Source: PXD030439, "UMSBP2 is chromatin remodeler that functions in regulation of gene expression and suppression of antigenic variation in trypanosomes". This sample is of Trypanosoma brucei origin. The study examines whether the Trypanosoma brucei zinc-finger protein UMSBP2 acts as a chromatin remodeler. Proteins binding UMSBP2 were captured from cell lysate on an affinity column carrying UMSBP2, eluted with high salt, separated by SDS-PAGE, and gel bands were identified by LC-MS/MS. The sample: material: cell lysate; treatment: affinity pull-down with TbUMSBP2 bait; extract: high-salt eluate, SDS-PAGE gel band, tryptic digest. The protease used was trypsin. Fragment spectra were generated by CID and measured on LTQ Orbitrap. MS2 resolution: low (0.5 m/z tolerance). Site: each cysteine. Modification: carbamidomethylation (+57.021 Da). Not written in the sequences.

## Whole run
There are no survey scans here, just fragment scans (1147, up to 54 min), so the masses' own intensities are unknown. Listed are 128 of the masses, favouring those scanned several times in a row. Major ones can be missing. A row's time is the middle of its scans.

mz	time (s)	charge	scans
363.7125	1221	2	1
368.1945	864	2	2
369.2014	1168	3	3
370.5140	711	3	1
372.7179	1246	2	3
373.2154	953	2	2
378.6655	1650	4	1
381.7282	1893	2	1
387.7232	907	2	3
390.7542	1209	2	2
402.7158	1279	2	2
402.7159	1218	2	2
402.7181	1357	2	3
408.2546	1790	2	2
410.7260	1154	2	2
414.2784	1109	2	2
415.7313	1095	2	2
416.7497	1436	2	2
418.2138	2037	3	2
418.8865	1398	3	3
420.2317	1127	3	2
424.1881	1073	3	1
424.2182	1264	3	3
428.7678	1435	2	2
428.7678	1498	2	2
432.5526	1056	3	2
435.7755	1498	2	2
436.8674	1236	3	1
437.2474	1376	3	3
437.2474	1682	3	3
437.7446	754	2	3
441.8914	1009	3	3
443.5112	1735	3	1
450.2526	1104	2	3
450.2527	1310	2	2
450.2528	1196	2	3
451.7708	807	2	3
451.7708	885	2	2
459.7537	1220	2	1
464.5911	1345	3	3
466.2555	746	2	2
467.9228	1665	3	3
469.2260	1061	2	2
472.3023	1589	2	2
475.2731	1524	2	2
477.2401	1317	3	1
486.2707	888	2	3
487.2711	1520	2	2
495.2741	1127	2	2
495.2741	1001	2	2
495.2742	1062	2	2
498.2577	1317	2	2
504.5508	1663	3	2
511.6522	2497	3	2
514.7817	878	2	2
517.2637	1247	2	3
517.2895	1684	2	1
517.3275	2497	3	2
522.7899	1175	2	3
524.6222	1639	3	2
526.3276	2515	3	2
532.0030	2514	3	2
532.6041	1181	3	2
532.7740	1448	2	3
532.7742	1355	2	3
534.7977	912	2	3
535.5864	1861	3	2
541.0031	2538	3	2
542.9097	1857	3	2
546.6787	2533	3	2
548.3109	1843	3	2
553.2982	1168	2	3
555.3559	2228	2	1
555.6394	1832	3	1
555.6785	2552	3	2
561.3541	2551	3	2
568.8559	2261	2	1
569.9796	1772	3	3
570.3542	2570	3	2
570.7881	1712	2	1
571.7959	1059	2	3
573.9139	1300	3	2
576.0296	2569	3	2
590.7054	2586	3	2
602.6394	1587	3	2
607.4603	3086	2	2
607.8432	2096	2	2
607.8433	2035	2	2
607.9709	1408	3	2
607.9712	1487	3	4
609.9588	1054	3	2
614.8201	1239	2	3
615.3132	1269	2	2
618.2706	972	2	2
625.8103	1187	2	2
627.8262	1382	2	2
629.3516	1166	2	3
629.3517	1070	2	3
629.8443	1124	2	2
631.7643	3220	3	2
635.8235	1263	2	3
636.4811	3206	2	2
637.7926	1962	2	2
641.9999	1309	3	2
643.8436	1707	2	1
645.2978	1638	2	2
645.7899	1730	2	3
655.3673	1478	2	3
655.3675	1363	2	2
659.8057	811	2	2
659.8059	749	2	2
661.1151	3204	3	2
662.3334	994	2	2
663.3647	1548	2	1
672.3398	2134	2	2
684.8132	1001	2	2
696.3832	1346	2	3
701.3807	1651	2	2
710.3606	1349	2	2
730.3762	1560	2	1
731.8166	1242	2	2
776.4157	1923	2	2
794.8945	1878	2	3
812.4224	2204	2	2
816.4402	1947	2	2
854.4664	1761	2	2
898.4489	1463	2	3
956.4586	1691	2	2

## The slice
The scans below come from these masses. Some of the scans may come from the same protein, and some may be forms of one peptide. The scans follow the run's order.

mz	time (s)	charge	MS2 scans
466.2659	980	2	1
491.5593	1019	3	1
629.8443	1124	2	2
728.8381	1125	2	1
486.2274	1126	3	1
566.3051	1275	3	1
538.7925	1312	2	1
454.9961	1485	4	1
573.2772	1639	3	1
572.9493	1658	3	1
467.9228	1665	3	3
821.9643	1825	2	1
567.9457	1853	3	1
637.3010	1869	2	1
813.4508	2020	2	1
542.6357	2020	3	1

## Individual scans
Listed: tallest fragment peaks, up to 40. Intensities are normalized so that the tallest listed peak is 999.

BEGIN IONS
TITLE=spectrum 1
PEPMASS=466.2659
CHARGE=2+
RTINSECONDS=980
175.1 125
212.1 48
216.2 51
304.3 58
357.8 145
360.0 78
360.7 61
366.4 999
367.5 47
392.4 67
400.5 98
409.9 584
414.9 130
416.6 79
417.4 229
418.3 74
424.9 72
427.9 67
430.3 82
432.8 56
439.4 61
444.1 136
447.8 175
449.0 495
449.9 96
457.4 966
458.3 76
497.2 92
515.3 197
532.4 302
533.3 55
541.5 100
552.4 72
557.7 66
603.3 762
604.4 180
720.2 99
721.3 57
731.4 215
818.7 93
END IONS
First choice: LSKADIER
Confidence: 99%
Source protein: Heat shock 70 kDa protein 4 (P11145)
Identified fragments: 175.1 is y1; 304.3 is y2; 366.4 is y6 2+; 400.5 is b4; 409.9 is y7 2+; 417.4 is y3; 418.3 is y3 iso1; 457.4 is p-H2O 2+; 497.2 is b5-H2O; 515.3 is b5; 532.4 is y4; 533.3 is y4 iso1; 603.3 is y5; 604.4 is y5 iso1; 731.4 is y6; 818.7 is y7

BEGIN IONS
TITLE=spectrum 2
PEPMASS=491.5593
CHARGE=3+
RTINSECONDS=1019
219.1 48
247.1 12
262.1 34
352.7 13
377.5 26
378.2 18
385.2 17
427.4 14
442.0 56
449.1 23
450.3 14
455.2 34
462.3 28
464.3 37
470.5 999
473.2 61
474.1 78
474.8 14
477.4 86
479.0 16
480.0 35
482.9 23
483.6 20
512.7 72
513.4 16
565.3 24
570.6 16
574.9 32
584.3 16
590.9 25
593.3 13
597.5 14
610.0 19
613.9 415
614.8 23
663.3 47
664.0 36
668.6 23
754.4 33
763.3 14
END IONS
First choice: M(ox)VSDAAKYEAEDK
Confidence: 99%
Source protein: Heat shock 70 kDa protein 4 (P11145)
Identified fragments: 219.1 is a2; 262.1 is y2; 449.1 is b4; 462.3 is y4; 477.4 is y8 2+; 512.7 is y9 2+; 613.9 is y11 2+; 663.3 is y12 2+; 754.4 is y6

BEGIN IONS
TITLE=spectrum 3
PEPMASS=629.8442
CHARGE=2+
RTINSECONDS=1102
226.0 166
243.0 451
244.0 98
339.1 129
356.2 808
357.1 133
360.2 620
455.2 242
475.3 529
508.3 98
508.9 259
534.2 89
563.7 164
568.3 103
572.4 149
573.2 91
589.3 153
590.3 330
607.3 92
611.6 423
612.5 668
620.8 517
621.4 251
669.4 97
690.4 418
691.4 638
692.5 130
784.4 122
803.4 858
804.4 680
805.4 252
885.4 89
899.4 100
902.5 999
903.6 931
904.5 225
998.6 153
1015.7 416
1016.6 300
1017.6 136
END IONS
First choice: NQIVITN(deam)DKGR
Confidence: 99%
Source protein: Heat shock 70 kDa protein 4 (P11145)
Identified fragments: 226.0 is b2-NH3; 243.0 is b2; 339.1 is b3-NH3; 356.2 is b3; 357.1 is b3 iso1; 360.2 is y3; 455.2 is b4; 475.3 is y4; 508.9 is y9 2+; 568.3 is b5; 590.3 is y5; 620.8 is p-H2O 2+; 669.4 is b6; 691.4 is y6; 692.5 is y6 iso1; 784.4 is b7; 804.4 is y7; 805.4 is y7 iso1; 885.4 is y8-H2O; 899.4 is b8; 998.6 is y9-H2O; 1016.6 is y9; 1017.6 is y9 iso1

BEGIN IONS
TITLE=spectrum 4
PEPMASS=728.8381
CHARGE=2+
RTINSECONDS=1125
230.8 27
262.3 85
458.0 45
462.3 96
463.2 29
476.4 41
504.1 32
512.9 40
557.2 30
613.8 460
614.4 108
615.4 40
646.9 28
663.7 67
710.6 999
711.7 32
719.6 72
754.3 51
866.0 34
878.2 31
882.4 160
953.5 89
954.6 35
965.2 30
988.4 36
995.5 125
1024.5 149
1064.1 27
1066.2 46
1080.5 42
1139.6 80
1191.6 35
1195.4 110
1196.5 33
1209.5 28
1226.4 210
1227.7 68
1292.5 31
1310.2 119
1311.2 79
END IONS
Against scan 2, this peptide measures about 15.99 Da lighter. The peaks in common include that scan's y2, y4, y6, y9 2+ and y11 2+.
First choice: MVSDAAKYEAEDK
Confidence: 99%
Source protein: Heat shock 70 kDa protein 4 (P11145)
Identified fragments: 262.3 is y2; 462.3 is y4; 463.2 is y4 iso1; 476.4 is a5; 504.1 is b5; 512.9 is y9 2+; 557.2 is b6-H2O; 613.8 is y11 2+; 754.3 is y6; 882.4 is y7; 953.5 is y8; 954.6 is y8 iso1; 995.5 is b9; 1024.5 is y9; 1139.6 is y10; 1195.4 is b11; 1196.5 is b11 iso1; 1209.5 is y11-NH3; 1226.4 is y11; 1292.5 is b12-H2O

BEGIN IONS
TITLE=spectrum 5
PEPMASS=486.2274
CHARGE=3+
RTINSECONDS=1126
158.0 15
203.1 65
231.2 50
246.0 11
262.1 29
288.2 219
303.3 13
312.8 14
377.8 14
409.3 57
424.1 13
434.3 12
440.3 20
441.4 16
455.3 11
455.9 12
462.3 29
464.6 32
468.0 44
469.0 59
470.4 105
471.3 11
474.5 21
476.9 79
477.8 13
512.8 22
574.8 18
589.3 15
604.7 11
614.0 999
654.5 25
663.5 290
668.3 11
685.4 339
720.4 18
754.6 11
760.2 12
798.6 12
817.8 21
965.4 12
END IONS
Same neutral mass as scan 4, at another charge and at about the same time. Shared peaks include that scan's y2, y4, y9 2+ and y11 2+.
First choice: MVSDAAKYEAEDK
Confidence: 99%
Source protein: Heat shock 70 kDa protein 4 (P11145)
Identified fragments: 203.1 is a2; 231.2 is b2; 262.1 is y2; 288.2 is b6 2+; 462.3 is y4; 512.8 is y9 2+; 614.0 is y11 2+; 654.5 is y12-H2O 2+; 663.5 is y12 2+; 685.4 is b7-H2O

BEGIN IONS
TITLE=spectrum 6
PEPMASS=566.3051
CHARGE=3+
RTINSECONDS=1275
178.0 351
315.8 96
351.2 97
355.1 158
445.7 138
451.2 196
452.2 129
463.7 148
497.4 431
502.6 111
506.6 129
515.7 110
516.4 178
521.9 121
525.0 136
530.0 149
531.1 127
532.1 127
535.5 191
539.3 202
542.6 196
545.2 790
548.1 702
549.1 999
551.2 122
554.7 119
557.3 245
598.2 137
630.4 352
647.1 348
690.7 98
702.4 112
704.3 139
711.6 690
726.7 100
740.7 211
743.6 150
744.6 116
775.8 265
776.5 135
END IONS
First choice: M(ox)KEVAESYLGKQVAK
Confidence: 99%
Source protein: Heat shock 70 kDa protein 4 (P11145)
Identified fragments: 315.8 is y6 2+; 497.4 is y9 2+; 557.3 is b5-H2O; 630.4 is y6; 647.1 is y12 2+; 704.3 is b6; 711.6 is y13 2+; 740.7 is b13 2+; 743.6 is y7; 775.8 is y14 2+ or b14 2+

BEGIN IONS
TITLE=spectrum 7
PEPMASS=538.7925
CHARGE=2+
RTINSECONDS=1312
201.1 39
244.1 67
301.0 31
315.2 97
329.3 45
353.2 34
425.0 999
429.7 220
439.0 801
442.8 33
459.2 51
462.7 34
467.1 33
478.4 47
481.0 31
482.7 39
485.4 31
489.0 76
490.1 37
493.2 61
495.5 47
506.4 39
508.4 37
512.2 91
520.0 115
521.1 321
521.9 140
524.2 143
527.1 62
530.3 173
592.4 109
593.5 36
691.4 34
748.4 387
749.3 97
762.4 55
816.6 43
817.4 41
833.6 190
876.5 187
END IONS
First choice: SLQGVNYAPK
Confidence: 99%
Source protein: Flagellar radial spoke protein-like, putative (Tb03.28C22.890, Q57WA5)
Identified fragments: 201.1 is b2; 244.1 is y2; 315.2 is y3; 329.3 is b3; 439.0 is y8 2+; 478.4 is y4; 485.4 is b5; 495.5 is y9 2+; 592.4 is y5; 593.5 is y5 iso1; 691.4 is y6; 748.4 is y7; 749.3 is y7 iso1; 762.4 is b7; 816.6 is b8-NH3; 833.6 is b8; 876.5 is y8

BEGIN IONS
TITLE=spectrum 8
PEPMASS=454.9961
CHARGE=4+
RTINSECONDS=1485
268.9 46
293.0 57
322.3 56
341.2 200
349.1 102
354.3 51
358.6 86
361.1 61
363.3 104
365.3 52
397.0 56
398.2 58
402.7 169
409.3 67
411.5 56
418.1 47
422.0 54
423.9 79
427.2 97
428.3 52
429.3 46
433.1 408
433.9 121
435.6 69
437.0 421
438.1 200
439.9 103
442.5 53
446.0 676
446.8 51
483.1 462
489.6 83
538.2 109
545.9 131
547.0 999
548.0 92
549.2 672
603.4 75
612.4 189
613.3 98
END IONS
First choice: GDDKPVIQVQFRGETK
Confidence: 90%
Source protein: Heat shock 70 kDa protein 4 (P11145)
Identified fragments: 363.3 is b7 2+; 398.2 is b4-H2O; 402.7 is y10 3+; 427.2 is b8 2+; 483.1 is y8 2+; 547.0 is y9 2+; 549.2 is y14 3+; 603.4 is y10 2+; 612.4 is b6; 613.3 is b6 iso1

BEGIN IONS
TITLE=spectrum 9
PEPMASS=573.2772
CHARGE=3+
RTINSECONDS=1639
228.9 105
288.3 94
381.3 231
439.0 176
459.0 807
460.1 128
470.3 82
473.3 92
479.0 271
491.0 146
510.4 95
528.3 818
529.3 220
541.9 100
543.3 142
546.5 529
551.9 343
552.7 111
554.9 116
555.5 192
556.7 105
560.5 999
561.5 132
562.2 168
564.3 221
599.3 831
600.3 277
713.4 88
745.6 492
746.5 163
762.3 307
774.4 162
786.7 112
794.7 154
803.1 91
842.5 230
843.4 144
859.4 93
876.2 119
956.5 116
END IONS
First choice: IDAKN(deam)GLENYAFSM(ox)K
Confidence: 95%
Source protein: Heat shock 70 kDa protein 4 (P11145)
Identified fragments: 381.3 is y3; 439.0 is y7 2+; 479.0 is b9 2+; 528.3 is y4; 529.3 is y4 iso1; 543.3 is b5; 560.5 is b10 2+; 599.3 is y5; 713.4 is b7; 745.6 is y13 2+; 762.3 is y6; 786.7 is b14 2+; 803.1 is y14 2+; 842.5 is b8; 843.4 is b8 iso1; 859.4 is y7-NH3; 956.5 is b9

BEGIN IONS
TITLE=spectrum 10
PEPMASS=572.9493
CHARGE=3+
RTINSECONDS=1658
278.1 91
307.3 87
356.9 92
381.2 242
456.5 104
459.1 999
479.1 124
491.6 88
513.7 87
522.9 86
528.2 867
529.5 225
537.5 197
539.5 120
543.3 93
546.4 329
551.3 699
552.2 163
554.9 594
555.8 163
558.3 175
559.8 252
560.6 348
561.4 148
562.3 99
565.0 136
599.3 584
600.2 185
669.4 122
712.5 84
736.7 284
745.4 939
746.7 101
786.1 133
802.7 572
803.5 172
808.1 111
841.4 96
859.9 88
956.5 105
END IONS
Against scan 9, this peptide measures about 0.98 Da lighter. Recurring here: that scan's y3, y4, y13 2+ and y14 2+.
First choice: IDAKNGLENYAFSM(ox)K
Confidence: 99%
Source protein: Heat shock 70 kDa protein 4 (P11145)
Identified fragments: 356.9 is b7 2+; 381.2 is y3; 528.2 is y4; 559.8 is y9 2+ or b10 2+; 599.3 is y5 or b6; 712.5 is b7 or b13 2+; 745.4 is y13 2+; 786.1 is b14 2+; 802.7 is y14 2+; 841.4 is b8

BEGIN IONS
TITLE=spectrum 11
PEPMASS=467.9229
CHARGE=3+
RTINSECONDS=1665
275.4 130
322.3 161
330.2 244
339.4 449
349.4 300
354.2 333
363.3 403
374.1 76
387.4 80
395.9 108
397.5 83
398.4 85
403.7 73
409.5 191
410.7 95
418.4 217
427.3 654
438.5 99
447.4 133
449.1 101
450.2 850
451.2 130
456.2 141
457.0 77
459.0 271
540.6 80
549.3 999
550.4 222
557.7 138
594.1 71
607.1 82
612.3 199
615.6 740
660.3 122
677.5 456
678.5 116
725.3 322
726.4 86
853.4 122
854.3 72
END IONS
Against scan 8, this peptide measures about 415.21 Da lighter. Shared peaks include that scan's b6, b7 2+ and b8 2+. Moved by the same mass, divided by the ion's charge: scan 8's y8 2+ to 275.4 (y4 2+ here), y9 2+ to 339.4 (y5 2+ here), y10 2+ to 395.9 (y6 2+ here).
First choice: GDDKPVIQVQFR
Confidence: 99%
Source protein: Heat shock 70 kDa protein 4 (P11145)
Identified fragments: 275.4 is y4 2+; 322.3 is y2; 339.4 is y5 2+; 354.2 is b7-H2O 2+; 363.3 is b7 2+; 395.9 is y6 2+; 418.4 is b8-H2O 2+; 427.3 is b8 2+; 449.1 is y11 3+; 450.2 is y3; 451.2 is y3 iso1; 549.3 is y4; 550.4 is y4 iso1; 557.7 is y9 2+; 594.1 is b6-H2O; 612.3 is b6; 615.6 is y10 2+; 660.3 is y5-NH3; 677.5 is y5; 678.5 is y5 iso1; 725.3 is b7; 726.4 is b7 iso1; 853.4 is b8; 854.3 is b8 iso1

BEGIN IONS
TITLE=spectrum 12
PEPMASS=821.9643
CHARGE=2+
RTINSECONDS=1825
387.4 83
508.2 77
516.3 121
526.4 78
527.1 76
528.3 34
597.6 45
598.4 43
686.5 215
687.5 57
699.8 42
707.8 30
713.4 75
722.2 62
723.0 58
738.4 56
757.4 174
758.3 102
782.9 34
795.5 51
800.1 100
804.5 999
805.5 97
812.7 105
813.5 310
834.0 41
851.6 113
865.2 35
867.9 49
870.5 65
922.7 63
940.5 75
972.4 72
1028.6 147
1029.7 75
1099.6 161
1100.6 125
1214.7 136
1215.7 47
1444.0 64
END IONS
First choice: QATKDAGTIAGLEVLR
Confidence: 99%
Source protein: Heat shock 70 kDa protein 4 (P11145)
Identified fragments: 387.4 is y3; 516.3 is y4; 526.4 is b5-H2O; 686.5 is y6; 687.5 is y6 iso1; 713.4 is y14-H2O 2+; 757.4 is y7; 758.3 is y7 iso1; 812.7 is p-H2O 2+; 870.5 is y8; 940.5 is b10-NH3; 1028.6 is y10; 1029.7 is y10 iso1; 1099.6 is y11; 1100.6 is y11 iso1; 1214.7 is y12; 1215.7 is y12 iso1; 1444.0 is y14

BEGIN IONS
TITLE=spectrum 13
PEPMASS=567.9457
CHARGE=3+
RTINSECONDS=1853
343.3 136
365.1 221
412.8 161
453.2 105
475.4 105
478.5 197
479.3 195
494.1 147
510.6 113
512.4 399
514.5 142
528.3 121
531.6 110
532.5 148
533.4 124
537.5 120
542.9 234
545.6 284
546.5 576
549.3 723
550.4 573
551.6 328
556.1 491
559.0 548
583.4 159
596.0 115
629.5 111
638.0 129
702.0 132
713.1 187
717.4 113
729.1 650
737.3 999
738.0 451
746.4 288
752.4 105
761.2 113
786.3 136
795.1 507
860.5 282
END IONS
Against scan 9, this peptide measures about 15.99 Da lighter. Shifted by that mass, divided by the ion's charge: scan 9's y4 to 512.4, y5 to 583.4, y6 to 746.4, y13 2+ to 737.3, y14 2+ to 795.1.
First choice: IDAKN(deam)GLENYAFSMK
Confidence: 95%
Source protein: Heat shock 70 kDa protein 4 (P11145)
Identified fragments: 412.8 is b8-H2O 2+; 512.4 is y4; 583.4 is y5; 596.0 is b11 2+; 638.0 is y11 2+; 702.0 is y12 2+; 713.1 is b13 2+; 737.3 is y13 2+; 746.4 is y6; 795.1 is y14 2+; 860.5 is y7

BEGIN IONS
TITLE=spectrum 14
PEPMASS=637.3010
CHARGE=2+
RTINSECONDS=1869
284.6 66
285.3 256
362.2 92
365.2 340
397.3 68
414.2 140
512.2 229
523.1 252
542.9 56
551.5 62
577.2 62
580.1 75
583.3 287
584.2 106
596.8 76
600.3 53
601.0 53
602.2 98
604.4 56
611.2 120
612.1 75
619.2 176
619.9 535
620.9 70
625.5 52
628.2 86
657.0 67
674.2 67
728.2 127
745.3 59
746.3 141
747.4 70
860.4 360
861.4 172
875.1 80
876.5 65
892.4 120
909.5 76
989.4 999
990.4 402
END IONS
Against scan 13, this peptide measures about 428.23 Da lighter. Recurring here: scan 13's y4, y5, y6 and y7.
First choice: NGLENYAFSMK
Confidence: 99%
Source protein: Heat shock 70 kDa protein 4 (P11145)
Identified fragments: 285.3 is b3; 365.2 is y3; 397.3 is b4-NH3; 414.2 is b4; 512.2 is y4; 583.3 is y5; 584.2 is y5 iso1; 628.2 is p-H2O 2+; 674.2 is b6-NH3; 745.3 is b7-NH3; 746.3 is y6; 747.4 is y6 iso1; 860.4 is y7; 861.4 is y7 iso1; 892.4 is b8-NH3; 909.5 is b8; 989.4 is y8; 990.4 is y8 iso1

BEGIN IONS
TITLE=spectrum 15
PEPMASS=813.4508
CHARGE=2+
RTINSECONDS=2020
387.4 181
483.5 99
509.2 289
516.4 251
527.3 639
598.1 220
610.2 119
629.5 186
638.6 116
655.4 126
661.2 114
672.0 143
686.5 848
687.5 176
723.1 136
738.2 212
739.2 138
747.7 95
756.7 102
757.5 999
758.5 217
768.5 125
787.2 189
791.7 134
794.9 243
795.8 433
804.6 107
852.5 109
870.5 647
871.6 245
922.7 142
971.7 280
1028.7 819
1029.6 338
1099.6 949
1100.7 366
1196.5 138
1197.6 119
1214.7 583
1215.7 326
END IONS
Relative to scan 12, this peptide measures about 17.03 Da lighter. Shared peaks include scan 12's y3, y4, y6, y7, y8, y10, y11 and y12.
First choice: (pyro)-QATKDAGTIAGLEVLR
Confidence: 99%
Source protein: Heat shock 70 kDa protein 4 (P11145)
Identified fragments: 387.4 is y3; 509.2 is b5-H2O; 516.4 is y4; 527.3 is b5; 598.1 is b6; 629.5 is y5; 655.4 is b7; 672.0 is y13 2+; 686.5 is y6; 687.5 is y6 iso1; 757.5 is y7; 758.5 is y7 iso1; 804.6 is p-H2O 2+; 852.5 is b9-NH3 or y8-H2O; 870.5 is y8; 871.6 is y8 iso1; 971.7 is y9; 1028.7 is y10; 1029.6 is y10 iso1; 1099.6 is y11; 1100.7 is y11 iso1; 1214.7 is y12; 1215.7 is y12 iso1

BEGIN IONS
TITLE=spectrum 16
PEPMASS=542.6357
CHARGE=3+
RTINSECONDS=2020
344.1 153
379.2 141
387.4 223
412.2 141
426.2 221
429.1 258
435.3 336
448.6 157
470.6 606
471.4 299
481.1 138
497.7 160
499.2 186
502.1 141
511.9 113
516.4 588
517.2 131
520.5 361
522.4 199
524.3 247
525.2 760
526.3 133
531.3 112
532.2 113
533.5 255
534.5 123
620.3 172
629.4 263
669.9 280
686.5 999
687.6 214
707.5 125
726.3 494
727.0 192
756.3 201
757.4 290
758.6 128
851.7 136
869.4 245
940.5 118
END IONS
The same neutral mass as scan 15, in a different charge state and at about the same time. Recurring here: scan 15's y3, y4, y5, y6 and y7.
First choice: (pyro)-QATKDAGTIAGLEVLR
Confidence: 99%
Source protein: Heat shock 70 kDa protein 4 (P11145)
Identified fragments: 379.2 is b8 2+ or y7 2+; 387.4 is y3; 412.2 is b4; 426.2 is b9-H2O 2+; 435.3 is b9 2+; 448.6 is y13 3+; 470.6 is b10 2+; 516.4 is y4; 620.3 is b13 2+; 629.4 is y5; 669.9 is b14 2+; 686.5 is y6; 687.6 is y6 iso1; 726.3 is b15 2+; 756.3 is b8; 757.4 is y7; 758.6 is y7 iso1; 869.4 is b9; 940.5 is b10

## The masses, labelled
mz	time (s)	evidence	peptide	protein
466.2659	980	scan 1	LSKADIER	Heat shock 70 kDa protein 4 (P11145)
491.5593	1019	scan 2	M(ox)VSDAAKYEAEDK	Heat shock 70 kDa protein 4 (P11145)
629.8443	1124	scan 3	NQIVITN(deam)DKGR	Heat shock 70 kDa protein 4 (P11145)
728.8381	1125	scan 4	MVSDAAKYEAEDK	Heat shock 70 kDa protein 4 (P11145)
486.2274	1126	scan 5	MVSDAAKYEAEDK	Heat shock 70 kDa protein 4 (P11145)
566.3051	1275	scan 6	M(ox)KEVAESYLGKQVAK	Heat shock 70 kDa protein 4 (P11145)
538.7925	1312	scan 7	SLQGVNYAPK	Tb03.28C22.890
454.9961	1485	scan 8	GDDKPVIQVQFRGETK	Heat shock 70 kDa protein 4 (P11145)
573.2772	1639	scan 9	IDAKN(deam)GLENYAFSM(ox)K	Heat shock 70 kDa protein 4 (P11145)
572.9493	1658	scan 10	IDAKNGLENYAFSM(ox)K	Heat shock 70 kDa protein 4 (P11145)
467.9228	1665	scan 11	GDDKPVIQVQFR	Heat shock 70 kDa protein 4 (P11145)
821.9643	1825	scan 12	QATKDAGTIAGLEVLR	Heat shock 70 kDa protein 4 (P11145)
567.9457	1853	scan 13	IDAKN(deam)GLENYAFSMK	Heat shock 70 kDa protein 4 (P11145)
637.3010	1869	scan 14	NGLENYAFSMK	Heat shock 70 kDa protein 4 (P11145)
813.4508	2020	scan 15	(pyro)-QATKDAGTIAGLEVLR	Heat shock 70 kDa protein 4 (P11145)
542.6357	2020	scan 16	(pyro)-QATKDAGTIAGLEVLR	Heat shock 70 kDa protein 4 (P11145)

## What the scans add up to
- Scans 1, 2, 3, 4, 5, 6, 8, 9, 10, 11, 12, 13, 14, 15 and 16: 9 peptides of Heat shock 70 kDa protein 4 (P11145). These scans cover residues 98-113, 128-142, 157-172, 502-533 and 539-553 of its 661 residues.